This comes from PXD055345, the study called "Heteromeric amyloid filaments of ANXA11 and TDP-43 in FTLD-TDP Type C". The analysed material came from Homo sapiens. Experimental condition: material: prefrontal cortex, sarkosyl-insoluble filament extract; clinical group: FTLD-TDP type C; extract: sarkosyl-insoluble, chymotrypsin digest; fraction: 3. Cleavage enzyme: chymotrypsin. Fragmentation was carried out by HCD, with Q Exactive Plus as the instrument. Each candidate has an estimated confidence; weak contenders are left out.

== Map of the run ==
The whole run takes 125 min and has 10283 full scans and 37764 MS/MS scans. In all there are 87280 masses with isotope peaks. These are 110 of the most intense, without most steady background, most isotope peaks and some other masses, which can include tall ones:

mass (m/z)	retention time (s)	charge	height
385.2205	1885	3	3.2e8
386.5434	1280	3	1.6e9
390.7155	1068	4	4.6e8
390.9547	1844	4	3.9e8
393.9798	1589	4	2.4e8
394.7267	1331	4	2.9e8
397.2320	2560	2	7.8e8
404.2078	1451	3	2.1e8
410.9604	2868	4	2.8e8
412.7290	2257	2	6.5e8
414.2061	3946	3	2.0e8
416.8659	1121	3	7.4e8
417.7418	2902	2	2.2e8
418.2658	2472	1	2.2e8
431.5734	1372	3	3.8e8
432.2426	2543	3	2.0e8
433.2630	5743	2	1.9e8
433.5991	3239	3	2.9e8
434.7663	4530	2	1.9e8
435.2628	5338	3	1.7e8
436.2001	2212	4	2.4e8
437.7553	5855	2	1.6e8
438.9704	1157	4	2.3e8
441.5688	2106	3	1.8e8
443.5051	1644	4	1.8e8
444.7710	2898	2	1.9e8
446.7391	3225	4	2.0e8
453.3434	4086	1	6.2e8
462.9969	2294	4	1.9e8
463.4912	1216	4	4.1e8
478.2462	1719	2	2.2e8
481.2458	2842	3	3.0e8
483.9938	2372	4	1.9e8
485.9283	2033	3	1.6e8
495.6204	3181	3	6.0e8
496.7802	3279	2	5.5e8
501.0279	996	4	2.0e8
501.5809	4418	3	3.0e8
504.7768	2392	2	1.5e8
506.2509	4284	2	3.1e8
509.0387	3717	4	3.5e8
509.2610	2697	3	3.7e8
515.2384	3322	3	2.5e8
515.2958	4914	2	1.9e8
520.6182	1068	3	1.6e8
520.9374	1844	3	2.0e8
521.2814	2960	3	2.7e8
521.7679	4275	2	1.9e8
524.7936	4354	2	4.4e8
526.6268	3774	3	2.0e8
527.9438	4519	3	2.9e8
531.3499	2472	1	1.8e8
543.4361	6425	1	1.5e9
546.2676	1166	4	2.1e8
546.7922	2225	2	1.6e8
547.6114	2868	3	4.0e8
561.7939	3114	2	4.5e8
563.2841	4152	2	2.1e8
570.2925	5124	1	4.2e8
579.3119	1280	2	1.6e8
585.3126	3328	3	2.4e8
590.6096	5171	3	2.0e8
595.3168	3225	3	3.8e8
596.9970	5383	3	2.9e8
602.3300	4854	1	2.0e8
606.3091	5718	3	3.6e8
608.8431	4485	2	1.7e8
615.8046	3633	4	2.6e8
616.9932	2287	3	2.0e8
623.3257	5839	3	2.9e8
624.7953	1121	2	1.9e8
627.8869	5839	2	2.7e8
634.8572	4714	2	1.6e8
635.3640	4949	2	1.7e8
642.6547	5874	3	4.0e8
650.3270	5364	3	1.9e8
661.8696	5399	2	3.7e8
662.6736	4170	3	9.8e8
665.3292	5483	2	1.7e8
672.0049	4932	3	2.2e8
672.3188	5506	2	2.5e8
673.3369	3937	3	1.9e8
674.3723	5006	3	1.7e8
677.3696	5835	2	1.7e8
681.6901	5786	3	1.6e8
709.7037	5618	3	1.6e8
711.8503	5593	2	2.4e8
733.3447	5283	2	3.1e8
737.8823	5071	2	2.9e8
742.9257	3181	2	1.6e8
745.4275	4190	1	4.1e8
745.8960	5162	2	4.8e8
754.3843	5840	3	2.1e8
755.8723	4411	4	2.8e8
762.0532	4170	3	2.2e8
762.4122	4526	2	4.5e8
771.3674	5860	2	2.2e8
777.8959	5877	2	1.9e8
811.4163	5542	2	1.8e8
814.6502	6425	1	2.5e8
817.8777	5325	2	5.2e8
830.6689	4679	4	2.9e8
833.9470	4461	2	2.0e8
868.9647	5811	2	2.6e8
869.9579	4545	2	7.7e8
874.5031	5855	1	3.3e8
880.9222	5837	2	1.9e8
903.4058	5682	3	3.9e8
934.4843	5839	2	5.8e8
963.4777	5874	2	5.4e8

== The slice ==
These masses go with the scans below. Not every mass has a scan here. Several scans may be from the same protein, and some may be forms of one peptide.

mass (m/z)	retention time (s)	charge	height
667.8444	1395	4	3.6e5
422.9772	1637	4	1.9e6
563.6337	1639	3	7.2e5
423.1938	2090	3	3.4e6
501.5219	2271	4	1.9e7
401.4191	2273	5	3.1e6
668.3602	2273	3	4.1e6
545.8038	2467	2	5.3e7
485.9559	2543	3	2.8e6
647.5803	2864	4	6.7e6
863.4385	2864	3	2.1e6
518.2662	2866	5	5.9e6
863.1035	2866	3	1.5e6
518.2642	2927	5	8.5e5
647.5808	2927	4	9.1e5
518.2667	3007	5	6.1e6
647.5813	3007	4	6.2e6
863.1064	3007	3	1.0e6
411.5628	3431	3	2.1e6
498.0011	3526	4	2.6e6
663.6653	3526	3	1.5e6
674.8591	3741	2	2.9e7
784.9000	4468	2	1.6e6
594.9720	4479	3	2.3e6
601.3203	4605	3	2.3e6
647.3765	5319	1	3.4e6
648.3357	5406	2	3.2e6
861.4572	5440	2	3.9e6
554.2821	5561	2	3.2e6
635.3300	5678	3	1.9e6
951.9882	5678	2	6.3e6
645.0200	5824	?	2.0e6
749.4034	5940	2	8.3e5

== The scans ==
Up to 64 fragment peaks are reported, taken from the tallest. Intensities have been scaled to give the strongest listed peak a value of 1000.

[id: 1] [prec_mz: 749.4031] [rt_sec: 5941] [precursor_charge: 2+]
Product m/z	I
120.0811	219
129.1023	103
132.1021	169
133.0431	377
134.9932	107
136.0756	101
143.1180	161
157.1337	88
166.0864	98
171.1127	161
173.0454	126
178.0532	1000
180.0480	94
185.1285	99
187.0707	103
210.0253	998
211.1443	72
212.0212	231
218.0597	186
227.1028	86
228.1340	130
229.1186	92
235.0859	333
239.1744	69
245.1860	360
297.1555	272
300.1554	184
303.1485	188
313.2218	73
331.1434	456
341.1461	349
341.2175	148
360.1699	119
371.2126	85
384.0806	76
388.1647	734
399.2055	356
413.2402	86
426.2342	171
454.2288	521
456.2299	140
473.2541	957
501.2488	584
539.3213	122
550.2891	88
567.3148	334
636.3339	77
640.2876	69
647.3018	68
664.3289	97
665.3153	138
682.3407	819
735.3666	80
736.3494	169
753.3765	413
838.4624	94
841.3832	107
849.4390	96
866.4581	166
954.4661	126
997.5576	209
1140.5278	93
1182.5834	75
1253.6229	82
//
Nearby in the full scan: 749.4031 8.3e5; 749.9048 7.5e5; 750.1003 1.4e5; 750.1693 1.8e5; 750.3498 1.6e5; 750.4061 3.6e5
Peaks accounted for: 132.1021: y1, 133.0431: imm(C(cam)), 143.1180: a2, 171.1127: b2, 245.1860: y2, 300.1554: internal IDA, 303.1485: a3, 331.1434: b3, 341.1461: internal PEN, 341.2175: internal NLI, 360.1699: a4, 388.1647: b4, 413.2402: y4-H2O, 454.2288: internal IPEN, 473.2541: a5, 501.2488: b5, 567.3148: internal PENLI, 682.3407: internal PENLID, 841.3832: b8, 954.4661: b9, 997.5576: y9, 1182.5834: b11, 1253.6229: b12
Putative IDs:
- GLC(cam)GIPENLIDALL: almost certain, 99%

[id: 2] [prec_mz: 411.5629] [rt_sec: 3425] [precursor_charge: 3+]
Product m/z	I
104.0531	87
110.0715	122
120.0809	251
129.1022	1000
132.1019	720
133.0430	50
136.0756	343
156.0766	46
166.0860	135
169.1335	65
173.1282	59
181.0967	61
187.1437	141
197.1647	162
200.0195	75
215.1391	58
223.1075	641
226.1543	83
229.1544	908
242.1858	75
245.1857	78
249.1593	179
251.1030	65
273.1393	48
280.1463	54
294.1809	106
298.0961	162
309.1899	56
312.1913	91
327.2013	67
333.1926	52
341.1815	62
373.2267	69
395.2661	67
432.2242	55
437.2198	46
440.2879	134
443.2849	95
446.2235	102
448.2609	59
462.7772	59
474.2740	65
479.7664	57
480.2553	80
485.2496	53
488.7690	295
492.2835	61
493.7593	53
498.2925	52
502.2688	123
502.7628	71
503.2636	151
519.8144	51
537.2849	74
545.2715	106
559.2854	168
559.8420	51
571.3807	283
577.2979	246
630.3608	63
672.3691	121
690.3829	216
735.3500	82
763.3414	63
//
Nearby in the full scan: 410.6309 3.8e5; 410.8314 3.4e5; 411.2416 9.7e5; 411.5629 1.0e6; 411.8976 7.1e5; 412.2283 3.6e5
Peaks accounted for: 104.0531: imm(M), 132.1019: y1, 133.0430: imm(C(cam)), 229.1544: y2, 242.1858: b2, 294.1809: internal TLP-H2O, 312.1913: internal TLP, 373.2267: b3, 437.2198: b7-H2O++, 443.2849: y4, 446.2235: b7++, 474.2740: a4, 493.7593: b8-H2O++, 502.2688: b4, 502.7628: b8++, 503.2636: internal KC(cam)TL, 630.3608: b5
Putative IDs:
- KIMEKC(cam)TLPL: almost certain, 99%

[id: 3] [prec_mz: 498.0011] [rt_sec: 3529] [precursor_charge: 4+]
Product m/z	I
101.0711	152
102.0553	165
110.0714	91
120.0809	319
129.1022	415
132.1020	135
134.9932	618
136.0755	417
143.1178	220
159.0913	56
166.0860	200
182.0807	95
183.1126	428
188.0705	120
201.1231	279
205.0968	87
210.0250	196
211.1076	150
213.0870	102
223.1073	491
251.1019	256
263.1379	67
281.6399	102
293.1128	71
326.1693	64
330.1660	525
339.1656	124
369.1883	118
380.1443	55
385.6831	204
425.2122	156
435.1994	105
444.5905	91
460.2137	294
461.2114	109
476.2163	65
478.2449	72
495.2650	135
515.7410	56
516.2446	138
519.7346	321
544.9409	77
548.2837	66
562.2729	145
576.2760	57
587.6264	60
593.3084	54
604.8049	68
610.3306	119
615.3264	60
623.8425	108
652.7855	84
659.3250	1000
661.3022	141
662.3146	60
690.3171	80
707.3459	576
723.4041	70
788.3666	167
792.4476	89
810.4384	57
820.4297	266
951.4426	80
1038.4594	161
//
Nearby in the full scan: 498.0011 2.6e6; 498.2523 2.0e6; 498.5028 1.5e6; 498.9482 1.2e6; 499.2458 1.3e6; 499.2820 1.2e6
Peaks accounted for: 101.0711: imm(Q), 102.0553: a1, 110.0714: imm(H), 136.0755: imm(Y), 182.0807: y1, 201.1231: a2, 211.1076: b2-H2O, 213.0870: internal PD, 223.1073: internal SY-CO, 251.1019: internal SY, 281.6399: y4++, 293.1128: internal YE, 326.1693: internal PDL, 330.1660: y5++, 339.1656: b3-H2O, 369.1883: internal RPD, 380.1443: internal SYE, 385.6831: y6-H2O++, 425.2122: y3, 476.2163: y7++, 495.2650: b4-H2O, 519.7346: y8++, 544.9409: y13+++, 562.2729: y4, 576.2760: y9++, 587.6264: y14+++, 593.3084: b5-NH3, 610.3306: b5, 659.3250: y5, 707.3459: b6-H2O, 788.3666: y6, 820.4297: b7-H2O, 1038.4594: y8
Putative IDs:
- EVQRPDLISYEPHSRY: almost certain, 99%

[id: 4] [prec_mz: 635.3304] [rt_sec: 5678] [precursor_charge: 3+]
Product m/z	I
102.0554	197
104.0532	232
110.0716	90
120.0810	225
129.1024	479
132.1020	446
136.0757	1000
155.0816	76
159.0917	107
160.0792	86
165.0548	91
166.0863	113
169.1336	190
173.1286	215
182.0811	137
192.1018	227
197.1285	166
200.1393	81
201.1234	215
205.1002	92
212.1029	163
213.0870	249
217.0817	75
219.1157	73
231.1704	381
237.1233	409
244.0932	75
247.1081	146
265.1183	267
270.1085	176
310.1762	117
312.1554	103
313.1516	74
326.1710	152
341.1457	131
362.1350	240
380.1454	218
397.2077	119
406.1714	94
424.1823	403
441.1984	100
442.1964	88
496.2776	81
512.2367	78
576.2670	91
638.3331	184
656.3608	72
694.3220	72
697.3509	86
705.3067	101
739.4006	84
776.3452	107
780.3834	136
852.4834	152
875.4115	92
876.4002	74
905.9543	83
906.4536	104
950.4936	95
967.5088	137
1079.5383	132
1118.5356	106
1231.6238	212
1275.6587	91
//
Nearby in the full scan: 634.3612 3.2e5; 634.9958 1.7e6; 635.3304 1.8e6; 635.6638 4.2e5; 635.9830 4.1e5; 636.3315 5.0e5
Peaks accounted for: 102.0554: imm(E), 132.1020: y1, 136.0757: imm(Y), 231.1704: y2, 237.1233: a2, 244.0932: internal DGA, 247.1081: b2-H2O, 265.1183: b2, 270.1085: internal PDG, 312.1554: internal DPV, 326.1710: internal PVE, 341.1457: internal PDGA, 362.1350: b3-H2O, 380.1454: b3, 397.2077: internal PVEA, 441.1984: internal DPVE, 442.1964: internal PDGAT, 496.2776: internal PVEAV, 576.2670: b5, 705.3067: b6, 776.3452: b7, 875.4115: b8, 1118.5356: b10, 1231.6238: b11
Putative IDs:
- YTDPVEAVKDIPDGATVL selected as M+1: almost certain, 99%

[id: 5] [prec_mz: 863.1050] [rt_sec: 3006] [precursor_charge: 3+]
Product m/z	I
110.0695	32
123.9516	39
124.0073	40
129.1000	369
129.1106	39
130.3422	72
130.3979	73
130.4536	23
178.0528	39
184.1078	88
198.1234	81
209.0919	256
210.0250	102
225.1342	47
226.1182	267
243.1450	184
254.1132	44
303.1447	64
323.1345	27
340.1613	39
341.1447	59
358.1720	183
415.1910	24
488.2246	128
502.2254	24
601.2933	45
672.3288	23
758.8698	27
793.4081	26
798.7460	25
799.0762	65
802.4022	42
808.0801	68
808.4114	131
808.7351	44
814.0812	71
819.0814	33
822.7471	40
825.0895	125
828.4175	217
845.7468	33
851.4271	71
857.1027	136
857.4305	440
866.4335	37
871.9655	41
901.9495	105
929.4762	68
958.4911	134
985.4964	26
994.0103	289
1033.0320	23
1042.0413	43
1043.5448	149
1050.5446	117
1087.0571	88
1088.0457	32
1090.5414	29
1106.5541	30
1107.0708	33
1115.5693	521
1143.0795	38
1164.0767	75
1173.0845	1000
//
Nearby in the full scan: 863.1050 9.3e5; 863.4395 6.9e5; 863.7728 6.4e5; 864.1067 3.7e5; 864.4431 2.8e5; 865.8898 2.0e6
Peaks accounted for: 110.0695: imm(H), 225.1342: b2-H2O, 226.1182: b2-NH3, 243.1450: b2, 303.1447: y2, 340.1613: b3-H2O, 341.1447: b3-NH3, 358.1720: b3, 415.1910: b4, 488.2246: y4, 502.2254: b5, 601.2933: b6, 672.3288: b7, 758.8698: y12++, 825.0895: y22+++, 857.1027: parent-H2O+++, 857.4305: parent-NH3+++, 866.4335: y14++, 901.9495: y15++, 958.4911: y16++, 985.4964: y17-NH3++, 994.0103: y17++, 1043.5448: y18++, 1050.5446: b19++, 1087.0571: y19++, 1115.5693: y20++, 1143.0795: b21++, 1164.0767: y21-H2O++, 1173.0845: y21++
Putative IDs:
- NKDGSVAIASKPREVREFN(deam)GQHF: highly likely, 90%

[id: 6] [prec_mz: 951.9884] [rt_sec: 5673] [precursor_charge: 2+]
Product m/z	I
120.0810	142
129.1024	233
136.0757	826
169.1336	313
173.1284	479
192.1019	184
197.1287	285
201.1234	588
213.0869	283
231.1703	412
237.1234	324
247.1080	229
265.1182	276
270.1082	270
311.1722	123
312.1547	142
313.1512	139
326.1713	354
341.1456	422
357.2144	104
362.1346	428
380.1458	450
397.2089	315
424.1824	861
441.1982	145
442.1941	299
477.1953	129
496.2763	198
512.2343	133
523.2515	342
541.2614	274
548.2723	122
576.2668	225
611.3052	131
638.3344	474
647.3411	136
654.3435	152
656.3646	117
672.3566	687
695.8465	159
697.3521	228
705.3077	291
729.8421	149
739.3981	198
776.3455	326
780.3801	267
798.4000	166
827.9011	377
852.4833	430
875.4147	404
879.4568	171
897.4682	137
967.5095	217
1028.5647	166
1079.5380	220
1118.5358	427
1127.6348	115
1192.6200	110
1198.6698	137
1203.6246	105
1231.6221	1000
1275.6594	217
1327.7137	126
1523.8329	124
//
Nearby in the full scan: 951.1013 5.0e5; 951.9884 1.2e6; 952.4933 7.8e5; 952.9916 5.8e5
Peaks accounted for: 136.0757: imm(Y), 169.1336: internal PV-CO, 173.1284: internal TV-CO, 197.1287: internal PV, 201.1234: internal TV, 213.0869: internal DP, 231.1703: y2, 237.1234: a2, 247.1080: b2-H2O, 265.1182: b2, 270.1082: internal PDG, 312.1547: internal DPV, 326.1713: internal PVE, 341.1456: internal PDGA, 357.2144: internal KDI, 362.1346: b3-H2O, 380.1458: b3, 397.2089: internal PVEA, 441.1982: internal DPVE, 442.1941: internal PDGAT, 477.1953: b4, 496.2763: internal PVEAV, 541.2614: internal PDGATV, 548.2723: a5, 576.2668: b5, 654.3435: y7-H2O, 672.3566: y7, 705.3077: b6, 776.3455: b7, 827.9011: b16-H2O++, 875.4147: b8, 1028.5647: y10, 1118.5358: b10, 1127.6348: y11, 1198.6698: y12, 1203.6246: a11, 1231.6221: b11, 1327.7137: y13, 1523.8329: y15
Putative IDs:
- YTDPVEAVKDIPDGATVL: almost certain, 99%

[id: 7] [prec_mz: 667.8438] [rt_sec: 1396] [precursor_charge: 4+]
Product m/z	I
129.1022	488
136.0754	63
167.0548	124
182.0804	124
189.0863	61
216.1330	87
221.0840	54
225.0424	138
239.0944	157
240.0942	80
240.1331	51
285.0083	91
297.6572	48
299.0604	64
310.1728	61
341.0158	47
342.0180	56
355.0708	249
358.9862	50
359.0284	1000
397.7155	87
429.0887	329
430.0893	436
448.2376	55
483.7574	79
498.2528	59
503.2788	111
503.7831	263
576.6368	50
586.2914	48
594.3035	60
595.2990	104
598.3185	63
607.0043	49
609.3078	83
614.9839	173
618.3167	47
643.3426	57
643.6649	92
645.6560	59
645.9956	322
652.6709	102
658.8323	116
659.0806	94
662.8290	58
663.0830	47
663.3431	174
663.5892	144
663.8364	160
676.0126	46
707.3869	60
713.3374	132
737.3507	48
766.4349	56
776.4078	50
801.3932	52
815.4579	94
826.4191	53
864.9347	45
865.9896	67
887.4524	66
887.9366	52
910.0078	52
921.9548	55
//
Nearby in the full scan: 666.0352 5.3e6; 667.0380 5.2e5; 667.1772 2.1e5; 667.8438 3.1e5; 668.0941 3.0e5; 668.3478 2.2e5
Peaks accounted for: 136.0754: imm(Y), 182.0804: y1, 297.6572: b5++, 310.1728: y2, 397.7155: b7++, 448.2376: b8++, 483.7574: b9++, 498.2528: y4, 576.6368: b16+++, 594.3035: b5, 598.3185: b11++, 614.9839: b17+++, 652.6709: b18+++, 663.3431: parent-H2O++++, 663.5892: parent-NH3++++, 663.8364: parent-NH3++++ 13C, 707.3869: b6, 713.3374: y6, 737.3507: y13++, 776.4078: b7-H2O, 801.3932: y14++, 826.4191: y7, 887.4524: y16++, 921.9548: b17++
Putative IDs:
- KRHGDLSTATKSKTSEDISQTSKY: almost certain, 99%

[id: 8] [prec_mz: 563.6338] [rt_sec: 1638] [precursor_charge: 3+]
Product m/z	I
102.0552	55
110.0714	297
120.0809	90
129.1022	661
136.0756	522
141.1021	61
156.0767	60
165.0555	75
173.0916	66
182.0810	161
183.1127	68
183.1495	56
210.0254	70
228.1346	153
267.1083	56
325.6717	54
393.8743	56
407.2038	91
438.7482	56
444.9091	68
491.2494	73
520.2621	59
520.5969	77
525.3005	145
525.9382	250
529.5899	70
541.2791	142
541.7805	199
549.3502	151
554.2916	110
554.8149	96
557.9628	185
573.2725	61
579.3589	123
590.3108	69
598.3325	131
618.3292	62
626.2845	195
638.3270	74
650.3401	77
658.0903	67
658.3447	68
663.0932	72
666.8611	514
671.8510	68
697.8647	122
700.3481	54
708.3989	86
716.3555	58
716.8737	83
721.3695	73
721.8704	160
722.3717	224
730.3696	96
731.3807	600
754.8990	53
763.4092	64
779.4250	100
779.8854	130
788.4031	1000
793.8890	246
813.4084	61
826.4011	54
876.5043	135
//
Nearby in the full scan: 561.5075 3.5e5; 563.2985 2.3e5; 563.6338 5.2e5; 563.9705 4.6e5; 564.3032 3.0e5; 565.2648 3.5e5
Peaks accounted for: 102.0552: imm(E), 110.0714: imm(H), 136.0756: imm(Y), 182.0810: y1, 228.1346: b2, 267.1083: internal EH, 325.6717: b5++, 407.2038: b6++, 438.7482: y7++, 444.9091: y10+++, 491.2494: b8++, 525.9382: y12+++, 557.9628: parent-NH3+++, 579.3589: y4, 598.3325: y9++, 650.3401: b5, 658.3447: y10-NH3++, 666.8611: y10++, 708.3989: y5, 722.3717: y11-H2O++, 731.3807: y11++, 779.8854: y12-NH3++, 788.4031: y12++, 813.4084: b6, 876.5043: y7
Putative IDs:
- INEHRYPAEIRKY: almost certain, 99%

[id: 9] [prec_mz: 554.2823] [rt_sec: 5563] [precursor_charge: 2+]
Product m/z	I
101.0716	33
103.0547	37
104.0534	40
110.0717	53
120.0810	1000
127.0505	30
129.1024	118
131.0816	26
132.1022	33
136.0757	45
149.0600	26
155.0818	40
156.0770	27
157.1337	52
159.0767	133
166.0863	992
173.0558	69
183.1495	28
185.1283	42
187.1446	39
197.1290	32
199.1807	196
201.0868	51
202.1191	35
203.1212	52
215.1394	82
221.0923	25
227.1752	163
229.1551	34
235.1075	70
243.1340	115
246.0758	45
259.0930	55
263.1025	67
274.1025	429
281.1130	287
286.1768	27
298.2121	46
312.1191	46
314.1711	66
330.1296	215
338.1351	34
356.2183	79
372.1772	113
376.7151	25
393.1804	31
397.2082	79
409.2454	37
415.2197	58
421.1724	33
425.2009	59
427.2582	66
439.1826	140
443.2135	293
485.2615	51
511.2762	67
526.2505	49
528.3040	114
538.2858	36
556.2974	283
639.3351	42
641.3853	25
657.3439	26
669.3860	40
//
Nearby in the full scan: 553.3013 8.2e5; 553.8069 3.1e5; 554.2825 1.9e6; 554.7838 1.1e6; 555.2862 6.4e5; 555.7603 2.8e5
Peaks accounted for: 120.0810: imm(F), 131.0816: internal TG-CO, 157.1337: internal AI-CO, 159.0767: internal TG, 166.0863: y1, 173.0558: internal GD, 185.1283: internal AI, 187.1446: internal IT-CO, 197.1290: internal IT-H2O, 199.1807: a2, 201.0868: internal EA, 215.1394: internal IT, 227.1752: b2, 243.1340: internal LE, 259.0930: internal EE, 263.1025: y2-H2O, 274.1025: internal TGD, 281.1130: y2, 286.1768: internal AIT, 312.1191: internal EEA-H2O, 314.1711: internal EAI, 330.1296: internal EEA, 338.1351: y3, 356.2183: b3, 372.1772: internal LEE, 415.2197: internal EAIT, 421.1724: y4-H2O, 439.1826: y4, 443.2135: internal LEEA, 485.2615: b4, 528.3040: a5, 538.2858: b5-H2O, 556.2974: b5, 641.3853: a6, 669.3860: b6
Putative IDs:
- ILEEAITGDF: almost certain, 99%

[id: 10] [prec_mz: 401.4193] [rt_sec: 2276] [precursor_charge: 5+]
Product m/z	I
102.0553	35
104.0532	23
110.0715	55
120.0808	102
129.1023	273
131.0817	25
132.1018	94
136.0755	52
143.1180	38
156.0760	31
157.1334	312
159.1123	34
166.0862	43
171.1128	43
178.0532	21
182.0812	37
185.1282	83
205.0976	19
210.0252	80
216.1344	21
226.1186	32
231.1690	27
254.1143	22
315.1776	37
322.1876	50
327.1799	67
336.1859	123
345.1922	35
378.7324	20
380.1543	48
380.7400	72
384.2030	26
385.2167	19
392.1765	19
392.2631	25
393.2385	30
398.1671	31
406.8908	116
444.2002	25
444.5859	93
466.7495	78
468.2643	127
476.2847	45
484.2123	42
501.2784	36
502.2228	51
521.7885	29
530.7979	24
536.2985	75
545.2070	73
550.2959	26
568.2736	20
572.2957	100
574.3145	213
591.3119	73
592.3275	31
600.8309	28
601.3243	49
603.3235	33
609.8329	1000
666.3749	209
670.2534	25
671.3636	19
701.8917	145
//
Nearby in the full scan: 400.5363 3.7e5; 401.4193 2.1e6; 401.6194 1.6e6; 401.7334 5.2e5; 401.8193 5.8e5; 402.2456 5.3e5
Against scan 5, the neutral mass is about 584.23 Da lighter. Shared peaks include scan 5's b5. Moved by the same mass, divided by the ion's charge: scan 5's y12++ to 466.7495 (y7++ here), y14++ to 574.3145 (y9++ here), y15++ to 609.8329 (y10++ here), y16++ to 666.3749 (y11++ here), y17++ to 701.8917 (y12++ here).
Peaks accounted for: 102.0553: imm(E), 120.0808: imm(F), 143.1180: internal VA-CO, 157.1334: internal AI-CO, 166.0862: y1, 171.1128: internal VA, 185.1282: internal AI, 216.1344: internal SK, 226.1186: y3++, 384.2030: b8-H2O++, 385.2167: internal REV, 398.1671: b4-NH3, 406.8908: y10+++, 444.5859: y11+++, 466.7495: y7++, 468.2643: y12+++, 484.2123: b5-H2O, 502.2228: b5, 521.7885: y8-H2O++, 530.7979: y8++, 536.2985: b11++, 550.2959: y4, 574.3145: y9++, 600.8309: y10-H2O++, 601.3243: y10-NH3++, 609.8329: y10++, 666.3749: y11++, 701.8917: y12++
Putative IDs:
- NKDGSVAIASKPREVREF: almost certain, 99%

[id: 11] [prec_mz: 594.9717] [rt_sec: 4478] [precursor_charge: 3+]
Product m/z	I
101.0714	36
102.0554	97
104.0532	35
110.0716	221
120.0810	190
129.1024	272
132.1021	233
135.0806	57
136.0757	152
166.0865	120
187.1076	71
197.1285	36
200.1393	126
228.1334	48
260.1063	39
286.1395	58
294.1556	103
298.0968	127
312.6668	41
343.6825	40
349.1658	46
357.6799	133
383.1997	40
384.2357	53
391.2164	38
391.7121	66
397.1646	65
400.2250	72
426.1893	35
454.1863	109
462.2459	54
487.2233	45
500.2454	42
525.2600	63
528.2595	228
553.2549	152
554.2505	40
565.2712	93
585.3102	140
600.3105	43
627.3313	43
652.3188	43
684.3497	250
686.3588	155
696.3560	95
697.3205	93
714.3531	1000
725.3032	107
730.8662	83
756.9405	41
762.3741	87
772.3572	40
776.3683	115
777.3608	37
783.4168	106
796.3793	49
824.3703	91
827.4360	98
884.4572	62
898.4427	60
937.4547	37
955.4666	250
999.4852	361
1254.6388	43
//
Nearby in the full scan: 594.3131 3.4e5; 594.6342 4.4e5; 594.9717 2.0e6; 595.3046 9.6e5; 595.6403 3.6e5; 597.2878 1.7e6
Peaks accounted for: 102.0554: imm(E), 110.0716: imm(H), 132.1021: y1, 200.1393: a2, 228.1334: b2, 260.1063: internal C(cam)V, 286.1395: internal LGD, 294.1556: internal GVH, 298.0968: internal HC(cam), 349.1658: b6-NH3++, 357.6799: b6++, 384.2357: b3, 397.1646: internal VHC(cam), 454.1863: internal GVHC(cam), 487.2233: internal RSNE, 500.2454: b9++, 528.2595: y4, 585.3102: b5, 627.3313: y5, 684.3497: y6, 686.3588: a6, 696.3560: b13++, 697.3205: b6-NH3, 714.3531: b6, 776.3683: b14++, 783.4168: y7, 827.4360: b7, 884.4572: b8, 898.4427: y8, 937.4547: y9-H2O, 955.4666: y9, 999.4852: b9, 1254.6388: b12
Putative IDs:
- NLRSNELGDVGVHC(cam)VL selected as M+1: almost certain, 99%

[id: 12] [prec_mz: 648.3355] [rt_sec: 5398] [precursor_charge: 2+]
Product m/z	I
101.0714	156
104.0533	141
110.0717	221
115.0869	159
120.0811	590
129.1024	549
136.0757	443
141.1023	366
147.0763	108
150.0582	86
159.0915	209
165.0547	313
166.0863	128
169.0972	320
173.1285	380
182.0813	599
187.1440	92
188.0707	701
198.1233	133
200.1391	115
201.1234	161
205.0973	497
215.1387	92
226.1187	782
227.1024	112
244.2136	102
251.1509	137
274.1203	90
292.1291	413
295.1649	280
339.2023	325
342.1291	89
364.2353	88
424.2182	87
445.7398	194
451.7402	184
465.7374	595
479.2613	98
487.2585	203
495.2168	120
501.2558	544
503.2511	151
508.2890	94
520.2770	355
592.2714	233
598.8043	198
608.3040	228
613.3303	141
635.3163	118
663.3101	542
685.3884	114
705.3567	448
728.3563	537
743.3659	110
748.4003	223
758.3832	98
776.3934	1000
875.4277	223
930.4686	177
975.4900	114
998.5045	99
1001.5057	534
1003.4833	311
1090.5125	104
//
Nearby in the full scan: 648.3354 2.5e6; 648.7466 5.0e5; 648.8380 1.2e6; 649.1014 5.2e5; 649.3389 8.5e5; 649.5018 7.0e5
Peaks accounted for: 101.0714: imm(Q), 110.0717: imm(H), 136.0757: imm(Y), 141.1023: a2, 169.0972: b2, 182.0813: y1, 295.1649: y2, 339.2023: internal IPQ, 342.1291: internal PED, 364.2353: internal IHI, 479.2613: internal DIHI, 495.2168: internal EDIH, 501.2558: b9++, 503.2511: y4-NH3, 520.2770: y4, 592.2714: internal PEDIH, 635.3163: a6, 663.3101: b6, 705.3567: internal PEDIHI, 748.4003: a7, 758.3832: b7-H2O, 776.3934: b7, 1001.5057: b9
Putative IDs:
- APEDIHIPQIY: almost certain, 99%

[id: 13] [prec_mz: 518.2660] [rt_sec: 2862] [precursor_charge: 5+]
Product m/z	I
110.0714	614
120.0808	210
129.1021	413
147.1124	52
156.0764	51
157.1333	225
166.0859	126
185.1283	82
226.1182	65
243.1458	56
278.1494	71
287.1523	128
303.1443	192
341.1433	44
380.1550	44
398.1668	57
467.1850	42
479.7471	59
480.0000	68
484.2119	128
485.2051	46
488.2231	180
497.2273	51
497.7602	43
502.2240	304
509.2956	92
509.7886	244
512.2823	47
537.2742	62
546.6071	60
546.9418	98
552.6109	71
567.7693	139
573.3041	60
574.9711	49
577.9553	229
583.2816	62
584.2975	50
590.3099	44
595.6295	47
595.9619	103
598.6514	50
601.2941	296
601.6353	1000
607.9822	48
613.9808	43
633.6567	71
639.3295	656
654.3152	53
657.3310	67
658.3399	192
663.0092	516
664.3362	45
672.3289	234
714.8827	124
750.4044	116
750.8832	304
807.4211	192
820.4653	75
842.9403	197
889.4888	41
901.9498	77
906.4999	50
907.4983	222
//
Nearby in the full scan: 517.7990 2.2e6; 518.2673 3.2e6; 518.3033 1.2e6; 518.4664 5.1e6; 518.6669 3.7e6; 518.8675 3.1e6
The same neutral mass as scan 5, at another charge, but 2 min earlier. The peaks in common include that scan's b2, b5, b6, b7, y2, y4 and y15++.
Peaks accounted for: 110.0714: imm(H), 120.0808: imm(F), 157.1333: internal AI-CO, 166.0859: y1, 185.1283: internal AI, 226.1182: b2-NH3, 243.1458: b2, 303.1443: y2, 341.1433: b3-NH3, 398.1668: b4-NH3, 484.2119: b5-H2O, 488.2231: y4, 502.2240: b5, 567.7693: y9++, 577.9553: y14+++, 583.2816: b6-H2O, 601.2941: b6, 601.6353: y15+++, 639.3295: y16+++, 654.3152: b7-H2O, 663.0092: y17+++, 672.3289: b7, 901.9498: y15++
Putative IDs:
- NKDGSVAIASKPREVREFN(deam)GQHF: more likely than not, 80%

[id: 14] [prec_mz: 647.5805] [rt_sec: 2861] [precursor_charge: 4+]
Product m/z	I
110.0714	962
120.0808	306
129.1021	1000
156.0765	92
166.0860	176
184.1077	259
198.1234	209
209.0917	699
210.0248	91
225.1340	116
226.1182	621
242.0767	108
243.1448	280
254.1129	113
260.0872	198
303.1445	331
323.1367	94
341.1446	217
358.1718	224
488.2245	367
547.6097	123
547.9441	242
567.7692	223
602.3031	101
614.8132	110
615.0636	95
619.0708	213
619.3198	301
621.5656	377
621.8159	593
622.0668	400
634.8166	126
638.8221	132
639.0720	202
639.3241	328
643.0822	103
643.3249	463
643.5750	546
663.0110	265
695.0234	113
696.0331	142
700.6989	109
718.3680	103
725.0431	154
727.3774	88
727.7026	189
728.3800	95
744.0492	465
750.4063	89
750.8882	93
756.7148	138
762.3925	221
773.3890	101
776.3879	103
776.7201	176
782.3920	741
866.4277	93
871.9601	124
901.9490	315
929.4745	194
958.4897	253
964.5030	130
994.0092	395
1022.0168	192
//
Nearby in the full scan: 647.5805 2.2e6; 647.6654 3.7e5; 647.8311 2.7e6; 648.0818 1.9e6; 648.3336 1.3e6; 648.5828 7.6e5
The same neutral mass as scan 5, in a different charge state, but 2 min earlier. The peaks in common include scan 5's b2, b3, y2, y4, y14++, y15++, y16++ and y17++.
Peaks accounted for: 110.0714: imm(H), 120.0808: imm(F), 166.0860: y1, 225.1340: b2-H2O, 226.1182: b2-NH3, 242.0767: internal DGS-H2O, 243.1448: b2, 260.0872: internal DGS, 303.1445: y2, 341.1446: b3-NH3, 358.1718: b3, 488.2245: y4, 567.7692: y9++, 619.0708: y22++++, 619.3198: y22++++ 13C, 639.3241: y16+++, 643.0822: parent-H2O++++, 643.3249: parent-NH3++++, 643.5750: parent-NH3++++ 13C, 663.0110: y17+++, 696.0331: y18+++, 700.6989: b19+++, 725.0431: y19+++, 744.0492: y20+++, 762.3925: b21+++, 782.3920: y21+++, 866.4277: y14++, 901.9490: y15++, 958.4897: y16++, 994.0092: y17++
Putative IDs:
- NKDGSVAIASKPREVREFN(deam)GQHF: highly likely, 90%

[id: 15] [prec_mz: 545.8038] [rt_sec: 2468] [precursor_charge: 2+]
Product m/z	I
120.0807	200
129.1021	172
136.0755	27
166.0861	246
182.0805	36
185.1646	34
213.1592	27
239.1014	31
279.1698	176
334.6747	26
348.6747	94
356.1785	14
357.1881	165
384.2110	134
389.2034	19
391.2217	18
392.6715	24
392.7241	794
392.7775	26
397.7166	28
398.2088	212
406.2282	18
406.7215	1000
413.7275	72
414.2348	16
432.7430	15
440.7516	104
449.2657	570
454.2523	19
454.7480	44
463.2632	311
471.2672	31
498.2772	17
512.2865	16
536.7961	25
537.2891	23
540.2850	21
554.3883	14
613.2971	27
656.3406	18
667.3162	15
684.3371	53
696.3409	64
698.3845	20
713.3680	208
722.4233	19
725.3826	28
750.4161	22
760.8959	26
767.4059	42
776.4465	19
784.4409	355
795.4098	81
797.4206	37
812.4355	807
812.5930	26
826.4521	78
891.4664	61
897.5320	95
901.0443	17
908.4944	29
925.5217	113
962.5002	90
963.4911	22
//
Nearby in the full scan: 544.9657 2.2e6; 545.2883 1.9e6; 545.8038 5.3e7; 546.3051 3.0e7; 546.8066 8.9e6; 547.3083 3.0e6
Peaks accounted for: 120.0807: imm(F), 166.0861: y1, 185.1646: internal VI-CO, 213.1592: internal VI, 279.1698: y2, 348.6747: b7-NH3++, 357.1881: b7++, 397.7166: b8-H2O++, 398.2088: b8-NH3++, 406.7215: b8++, 454.7480: b9-NH3++, 463.2632: b9++, 471.2672: b4, 536.7961: parent-H2O++, 537.2891: parent-NH3++, 696.3409: b7-NH3, 713.3680: b7, 776.4465: y7, 784.4409: a8, 795.4098: b8-NH3, 812.4355: b8, 891.4664: y8, 908.4944: b9-NH3, 925.5217: b9, 962.5002: y9
Putative IDs:
- KADRAGNVIF: almost certain, 99%

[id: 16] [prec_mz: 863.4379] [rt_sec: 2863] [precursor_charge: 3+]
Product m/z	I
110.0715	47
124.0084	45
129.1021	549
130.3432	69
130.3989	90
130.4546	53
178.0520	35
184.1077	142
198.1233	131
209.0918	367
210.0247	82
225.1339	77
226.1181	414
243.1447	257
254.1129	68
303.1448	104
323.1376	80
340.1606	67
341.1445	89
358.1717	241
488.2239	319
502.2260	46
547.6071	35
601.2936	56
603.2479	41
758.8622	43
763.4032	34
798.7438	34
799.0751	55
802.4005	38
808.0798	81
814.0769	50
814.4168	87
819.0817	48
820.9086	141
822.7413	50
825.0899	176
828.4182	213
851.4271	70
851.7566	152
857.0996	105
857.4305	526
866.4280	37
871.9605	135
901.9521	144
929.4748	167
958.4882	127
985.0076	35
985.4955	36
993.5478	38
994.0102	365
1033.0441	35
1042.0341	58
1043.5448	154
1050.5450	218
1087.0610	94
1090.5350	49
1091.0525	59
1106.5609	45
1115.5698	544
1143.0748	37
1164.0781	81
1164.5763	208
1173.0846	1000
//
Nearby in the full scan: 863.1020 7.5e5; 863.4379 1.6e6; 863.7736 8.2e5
Peaks accounted for: 110.0715: imm(H), 225.1339: b2-H2O, 226.1181: b2-NH3, 243.1447: b2, 303.1448: y2, 340.1606: b3-H2O, 341.1445: b3-NH3, 358.1717: b3, 488.2239: y4, 502.2260: b5, 601.2936: b6, 603.2479: y5, 758.8622: y12++, 825.0899: y22+++, 857.0996: parent-H2O+++, 857.4305: parent-NH3+++, 866.4280: y14++, 901.9521: y15++, 958.4882: y16++, 985.0076: y17-H2O++, 985.4955: y17-NH3++, 994.0102: y17++, 1042.0341: b19-NH3++, 1043.5448: y18++, 1050.5450: b19++, 1087.0610: y19++, 1106.5609: y20-H2O++, 1115.5698: y20++, 1143.0748: b21++, 1164.0781: y21-H2O++, 1164.5763: y21-NH3++, 1173.0846: y21++
Putative IDs:
- NKDGSVAIASKPREVREFN(deam)GQHF selected as M+1: highly likely, 90%

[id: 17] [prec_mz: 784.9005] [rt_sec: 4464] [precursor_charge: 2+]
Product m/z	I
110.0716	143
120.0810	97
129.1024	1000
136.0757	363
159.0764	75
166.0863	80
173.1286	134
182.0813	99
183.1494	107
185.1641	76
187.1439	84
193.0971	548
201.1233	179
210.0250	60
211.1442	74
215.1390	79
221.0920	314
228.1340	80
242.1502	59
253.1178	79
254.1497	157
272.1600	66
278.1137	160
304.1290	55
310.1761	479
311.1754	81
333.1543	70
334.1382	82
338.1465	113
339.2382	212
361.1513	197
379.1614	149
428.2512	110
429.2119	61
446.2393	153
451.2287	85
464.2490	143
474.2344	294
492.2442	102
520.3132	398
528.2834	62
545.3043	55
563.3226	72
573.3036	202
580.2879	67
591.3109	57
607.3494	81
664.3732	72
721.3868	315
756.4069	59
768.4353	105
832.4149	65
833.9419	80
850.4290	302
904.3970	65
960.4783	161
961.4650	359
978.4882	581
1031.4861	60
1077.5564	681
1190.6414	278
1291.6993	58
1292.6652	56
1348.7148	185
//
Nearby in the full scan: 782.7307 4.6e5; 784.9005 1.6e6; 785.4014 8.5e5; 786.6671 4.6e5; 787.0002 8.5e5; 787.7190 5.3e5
Peaks accounted for: 136.0757: imm(Y), 159.0764: internal GT, 182.0813: y1, 183.1494: internal PI-CO, 187.1439: internal TL-CO, 193.0971: a2, 211.1442: internal PI, 215.1390: internal TL, 221.0920: b2, 228.1340: internal VQ, 254.1497: internal GTL-H2O, 272.1600: internal GTL, 278.1137: b3, 310.1761: y2, 339.2382: internal PIK, 361.1513: b4-H2O, 379.1614: b4, 464.2490: a5, 474.2344: b5-H2O, 492.2442: b5, 520.3132: y4, 563.3226: a6, 573.3036: b6-H2O, 591.3109: b6, 607.3494: y5, 721.3868: y7, 832.4149: y8-H2O, 850.4290: y8, 960.4783: y9-H2O, 961.4650: y9-NH3, 978.4882: y9, 1031.4861: b11-H2O, 1077.5564: y10, 1190.6414: y11, 1291.6993: y12, 1348.7148: y13
Putative IDs:
- GYGTLVQEGGSPIKY: almost certain, 99%

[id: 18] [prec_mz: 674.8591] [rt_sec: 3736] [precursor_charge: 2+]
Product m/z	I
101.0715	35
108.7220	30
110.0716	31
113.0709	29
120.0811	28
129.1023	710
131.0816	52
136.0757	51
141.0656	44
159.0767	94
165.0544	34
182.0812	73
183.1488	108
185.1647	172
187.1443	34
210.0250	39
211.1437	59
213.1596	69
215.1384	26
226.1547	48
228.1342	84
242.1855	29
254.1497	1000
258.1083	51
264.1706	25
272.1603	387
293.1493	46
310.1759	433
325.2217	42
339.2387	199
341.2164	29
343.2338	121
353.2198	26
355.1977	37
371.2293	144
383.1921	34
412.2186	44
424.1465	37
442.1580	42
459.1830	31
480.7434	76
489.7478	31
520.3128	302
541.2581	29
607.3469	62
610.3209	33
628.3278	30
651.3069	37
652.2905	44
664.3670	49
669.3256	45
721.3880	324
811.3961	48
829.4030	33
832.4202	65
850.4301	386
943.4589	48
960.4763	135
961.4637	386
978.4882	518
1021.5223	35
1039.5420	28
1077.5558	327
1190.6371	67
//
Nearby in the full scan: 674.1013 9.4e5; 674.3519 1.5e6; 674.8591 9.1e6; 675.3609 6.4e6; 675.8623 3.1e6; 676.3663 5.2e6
Against scan 17, this peptide measures about 220.08 Da lighter. The peaks in common include scan 17's y2, y4, y5, y7, y8, y9, y10 and y11. Moved by the same mass: that scan's b4 to 159.0767 (b2 here), b5 to 272.1603 (b3 here), b6 to 371.2293 (b4 here).
Peaks accounted for: 101.0715: imm(Q), 131.0816: a2, 136.0757: imm(Y), 141.0656: b2-H2O, 159.0767: b2, 182.0812: y1, 183.1488: internal PI-CO, 185.1647: internal LV-CO, 187.1443: internal TL-CO, 211.1437: internal PI, 213.1596: internal LV, 215.1384: internal TL, 228.1342: internal VQ, 242.1855: internal IK, 254.1497: b3-H2O, 258.1083: internal QE, 272.1603: b3, 293.1493: y2-NH3, 310.1759: y2, 339.2387: internal PIK, 341.2164: internal LVQ, 343.2338: a4, 353.2198: b4-H2O, 355.1977: internal GSPI, 371.2293: b4, 480.7434: y9-H2O++, 489.7478: y9++, 520.3128: y4, 607.3469: y5, 610.3209: b6-H2O, 628.3278: b6, 664.3670: y6, 721.3880: y7, 811.3961: b9-H2O, 829.4030: b9, 832.4202: y8-H2O, 850.4301: y8, 960.4763: y9-H2O, 961.4637: y9-NH3, 978.4882: y9, 1021.5223: b11-H2O, 1039.5420: b11, 1077.5558: y10, 1190.6371: y11
Putative IDs:
- GTLVQEGGSPIKY: almost certain, 99%

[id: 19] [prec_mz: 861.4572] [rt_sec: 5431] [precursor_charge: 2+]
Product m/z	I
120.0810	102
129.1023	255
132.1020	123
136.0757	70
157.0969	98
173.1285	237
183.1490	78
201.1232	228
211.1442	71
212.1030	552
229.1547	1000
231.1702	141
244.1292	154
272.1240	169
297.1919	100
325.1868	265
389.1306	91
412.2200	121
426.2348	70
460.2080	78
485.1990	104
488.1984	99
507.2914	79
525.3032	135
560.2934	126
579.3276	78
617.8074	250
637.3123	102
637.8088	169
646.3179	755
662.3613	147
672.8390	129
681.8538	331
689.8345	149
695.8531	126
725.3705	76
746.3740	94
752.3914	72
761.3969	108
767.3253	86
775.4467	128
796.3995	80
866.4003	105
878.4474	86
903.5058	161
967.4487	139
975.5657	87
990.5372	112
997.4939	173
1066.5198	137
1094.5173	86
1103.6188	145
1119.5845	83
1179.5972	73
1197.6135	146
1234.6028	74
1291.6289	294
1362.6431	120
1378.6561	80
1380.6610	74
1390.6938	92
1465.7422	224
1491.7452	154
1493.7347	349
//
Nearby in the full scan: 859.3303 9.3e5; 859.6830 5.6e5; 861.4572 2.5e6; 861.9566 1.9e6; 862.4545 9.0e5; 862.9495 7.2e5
Peaks accounted for: 132.1020: y1, 173.1285: a2, 201.1232: b2, 231.1702: y2, 272.1240: internal N(deam)GV, 325.1868: internal PNI, 389.1306: internal SEN(deam)G, 412.2200: b4, 426.2348: internal PNIT, 507.2914: b5-H2O, 525.3032: b5, 662.3613: internal PNITVH, 746.3740: b14++, 752.3914: y14-H2O++, 761.3969: y14++, 796.3995: y15-NH3++, 975.5657: b9, 997.4939: y9, 1103.6188: b10, 1179.5972: y11-H2O, 1197.6135: y11, 1491.7452: b14
Putative IDs:
- ISPNITVHLQSEN(deam)GVL: highly likely, 95%

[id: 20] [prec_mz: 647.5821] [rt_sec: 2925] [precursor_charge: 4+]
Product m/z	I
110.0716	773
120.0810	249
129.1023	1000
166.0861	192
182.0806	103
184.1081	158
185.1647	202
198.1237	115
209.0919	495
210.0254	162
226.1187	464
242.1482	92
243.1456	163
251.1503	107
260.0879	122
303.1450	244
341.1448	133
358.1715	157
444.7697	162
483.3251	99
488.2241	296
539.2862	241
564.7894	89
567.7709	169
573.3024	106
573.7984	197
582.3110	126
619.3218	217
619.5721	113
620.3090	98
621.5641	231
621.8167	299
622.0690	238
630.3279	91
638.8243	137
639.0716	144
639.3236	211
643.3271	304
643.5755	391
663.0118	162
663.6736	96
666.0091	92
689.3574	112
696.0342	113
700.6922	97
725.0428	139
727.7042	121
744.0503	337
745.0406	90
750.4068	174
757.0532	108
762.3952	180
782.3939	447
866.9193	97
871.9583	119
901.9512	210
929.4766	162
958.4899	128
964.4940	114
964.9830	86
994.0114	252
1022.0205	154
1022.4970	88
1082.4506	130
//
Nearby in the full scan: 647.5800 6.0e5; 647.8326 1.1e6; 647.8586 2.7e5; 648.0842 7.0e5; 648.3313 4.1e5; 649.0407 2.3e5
Same neutral mass as scan 5, at another charge. The peaks in common include that scan's b2, b3, y2, y4, y15++, y16++ and y17++.
Peaks accounted for: 110.0716: imm(H), 120.0810: imm(F), 166.0861: y1, 226.1187: b2-NH3, 243.1456: b2, 260.0879: internal DGS, 303.1450: y2, 341.1448: b3-NH3, 358.1715: b3, 488.2241: y4, 567.7709: y9++, 639.3236: y16+++, 643.3271: parent-NH3++++, 643.5755: parent-NH3++++ 13C, 663.0118: y17+++, 696.0342: y18+++, 700.6922: b19+++, 725.0428: y19+++, 744.0503: y20+++, 762.3952: b21+++, 782.3939: y21+++, 901.9512: y15++, 958.4899: y16++, 994.0114: y17++
Putative IDs:
- NKDGSVAIASKPREVREFN(deam)GQHF: highly likely, 90%

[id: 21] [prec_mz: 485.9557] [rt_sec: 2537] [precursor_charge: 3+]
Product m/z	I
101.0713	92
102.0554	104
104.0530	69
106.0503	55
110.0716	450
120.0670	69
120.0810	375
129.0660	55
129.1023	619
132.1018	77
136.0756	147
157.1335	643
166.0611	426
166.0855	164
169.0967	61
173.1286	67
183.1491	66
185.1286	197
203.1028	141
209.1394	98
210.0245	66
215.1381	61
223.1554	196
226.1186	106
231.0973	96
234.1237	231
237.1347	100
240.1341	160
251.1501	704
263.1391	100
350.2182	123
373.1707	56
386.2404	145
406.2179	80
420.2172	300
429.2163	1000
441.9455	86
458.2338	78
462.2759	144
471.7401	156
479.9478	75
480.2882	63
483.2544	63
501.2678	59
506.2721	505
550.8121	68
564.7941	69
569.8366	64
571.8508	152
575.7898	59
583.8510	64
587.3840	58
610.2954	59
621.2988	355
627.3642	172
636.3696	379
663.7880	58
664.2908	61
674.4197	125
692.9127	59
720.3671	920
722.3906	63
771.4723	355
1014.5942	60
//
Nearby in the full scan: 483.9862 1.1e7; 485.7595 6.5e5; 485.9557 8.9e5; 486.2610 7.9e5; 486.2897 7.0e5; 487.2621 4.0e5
Peaks accounted for: 102.0554: imm(E), 106.0503: y1, 157.1335: a2, 185.1286: b2, 373.1707: internal EKD, 386.2404: y7++, 462.2759: y12+++, 479.9478: parent-H2O+++, 501.2678: internal EKDK, 569.8366: b10++, 571.8508: y10++, 587.3840: y5, 627.3642: y11-H2O++, 636.3696: y11++, 674.4197: y6, 692.9127: y12++, 771.4723: y7, 1014.5942: y9
Putative IDs:
- ALEKDKPSLRVIS: almost certain, 99%

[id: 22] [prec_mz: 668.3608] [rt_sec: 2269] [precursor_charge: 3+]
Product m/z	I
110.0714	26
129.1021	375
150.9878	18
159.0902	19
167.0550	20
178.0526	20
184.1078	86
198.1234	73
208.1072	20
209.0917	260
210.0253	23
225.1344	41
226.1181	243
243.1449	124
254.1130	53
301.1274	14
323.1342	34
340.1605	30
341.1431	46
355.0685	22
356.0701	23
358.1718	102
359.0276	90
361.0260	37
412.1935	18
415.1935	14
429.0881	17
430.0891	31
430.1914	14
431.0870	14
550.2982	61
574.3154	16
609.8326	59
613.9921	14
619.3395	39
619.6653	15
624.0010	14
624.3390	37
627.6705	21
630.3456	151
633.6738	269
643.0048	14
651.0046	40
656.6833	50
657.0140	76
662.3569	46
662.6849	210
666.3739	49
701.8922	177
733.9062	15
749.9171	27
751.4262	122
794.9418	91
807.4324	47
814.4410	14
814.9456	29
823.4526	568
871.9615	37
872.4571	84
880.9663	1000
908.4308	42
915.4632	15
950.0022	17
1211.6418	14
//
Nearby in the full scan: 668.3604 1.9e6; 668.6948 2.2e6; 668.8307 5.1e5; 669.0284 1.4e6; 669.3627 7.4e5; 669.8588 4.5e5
Same neutral mass as scan 10, in a different charge state and at about the same time. The peaks in common include that scan's y3++, y4, y9++, y10++, y11++ and y12++.
Peaks accounted for: 225.1344: b2-H2O, 226.1181: y3++, 243.1449: b2, 340.1605: b3-H2O, 341.1431: b3-NH3, 358.1718: b3, 415.1935: b4, 550.2982: y4, 574.3154: y9++, 609.8326: y10++, 630.3456: y17+++, 662.3569: parent-H2O+++, 662.6849: parent-NH3+++, 666.3739: y11++, 701.8922: y12++, 751.4262: y13++, 794.9418: y14++, 814.4410: y15-H2O++, 814.9456: y15-NH3++, 823.4526: y15++, 871.9615: y16-H2O++, 872.4571: y16-NH3++, 880.9663: y16++, 915.4632: y7-NH3
Putative IDs:
- NKDGSVAIASKPREVREF: almost certain, 99%

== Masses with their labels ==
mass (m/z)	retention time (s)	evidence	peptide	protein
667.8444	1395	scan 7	KRHGDLSTATKSKTSEDISQTSKY	ABLIM3
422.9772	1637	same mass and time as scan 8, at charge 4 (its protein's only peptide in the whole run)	INEHRYPAEIRKY	NT5DC3 (rests on one peptide)
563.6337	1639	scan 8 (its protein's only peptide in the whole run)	INEHRYPAEIRKY	NT5DC3 (rests on one peptide)
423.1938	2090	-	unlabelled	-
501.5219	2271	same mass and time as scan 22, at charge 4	NKDGSVAIASKPREVREF	OXCT1
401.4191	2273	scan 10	NKDGSVAIASKPREVREF	OXCT1
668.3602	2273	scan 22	NKDGSVAIASKPREVREF	OXCT1
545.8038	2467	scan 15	KADRAGNVIF	OXCT1
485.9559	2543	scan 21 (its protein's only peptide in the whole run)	ALEKDKPSLRVIS	RNH1 (rests on one peptide)
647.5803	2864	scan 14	NKDGSVAIASKPREVREFN(deam)GQHF	OXCT1
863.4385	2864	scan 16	NKDGSVAIASKPREVREFN(deam)GQHF selected as M+1	OXCT1
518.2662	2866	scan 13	NKDGSVAIASKPREVREFN(deam)GQHF (uncertain)	OXCT1, if the peptide is right
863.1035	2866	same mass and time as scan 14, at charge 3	NKDGSVAIASKPREVREFN(deam)GQHF	OXCT1
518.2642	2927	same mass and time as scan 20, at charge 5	NKDGSVAIASKPREVREFN(deam)GQHF	OXCT1
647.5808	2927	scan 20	NKDGSVAIASKPREVREFN(deam)GQHF	OXCT1
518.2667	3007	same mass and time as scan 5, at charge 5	NKDGSVAIASKPREVREFN(deam)GQHF	OXCT1
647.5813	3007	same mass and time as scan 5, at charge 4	NKDGSVAIASKPREVREFN(deam)GQHF	OXCT1
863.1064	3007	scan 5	NKDGSVAIASKPREVREFN(deam)GQHF	OXCT1
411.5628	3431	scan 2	KIMEKC(cam)TLPL	OXCT1
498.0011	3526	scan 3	EVQRPDLISYEPHSRY	ABLIM3
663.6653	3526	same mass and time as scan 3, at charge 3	EVQRPDLISYEPHSRY	ABLIM3
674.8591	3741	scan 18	GTLVQEGGSPIKY	OXCT1
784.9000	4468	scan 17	GYGTLVQEGGSPIKY	OXCT1
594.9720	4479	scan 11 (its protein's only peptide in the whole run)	NLRSNELGDVGVHC(cam)VL selected as M+1	RNH1 (rests on one peptide)
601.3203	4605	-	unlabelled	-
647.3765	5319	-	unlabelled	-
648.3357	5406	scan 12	APEDIHIPQIY	OXCT1
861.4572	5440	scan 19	ISPNITVHLQSEN(deam)GVL	OXCT1
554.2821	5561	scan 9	ILEEAITGDF	OXCT1
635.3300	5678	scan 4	YTDPVEAVKDIPDGATVL selected as M+1	OXCT1
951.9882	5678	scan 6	YTDPVEAVKDIPDGATVL	OXCT1
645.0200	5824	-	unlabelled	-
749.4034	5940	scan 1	GLC(cam)GIPENLIDALL	OXCT1

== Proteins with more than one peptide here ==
- Scans 1, 2, 4, 5, 6, 9, 10, 12, 14, 15, 16, 17, 18, 19, 20 and 22: 11 peptides of Succinyl-CoA:3-ketoacid coenzyme A transferase 1, mitochondrial (OXCT1, P55809). These scans cover residues 43-60, 65-78, 160-207, 214-223, 255-265, 333-348 and 451-460 of its 520 residues. Scan 13 may belong here too.
- Scans 3 and 7: 2 peptides of Actin-binding LIM protein 3 (ABLIM3, O94929). These scans cover residues 320-335 and 448-471 of its 683 residues.
- Scans 11 and 21: 2 peptides of Ribonuclease inhibitor (RNH1, P13489). These scans cover residues 62-77 and 449-461 of its 461 residues.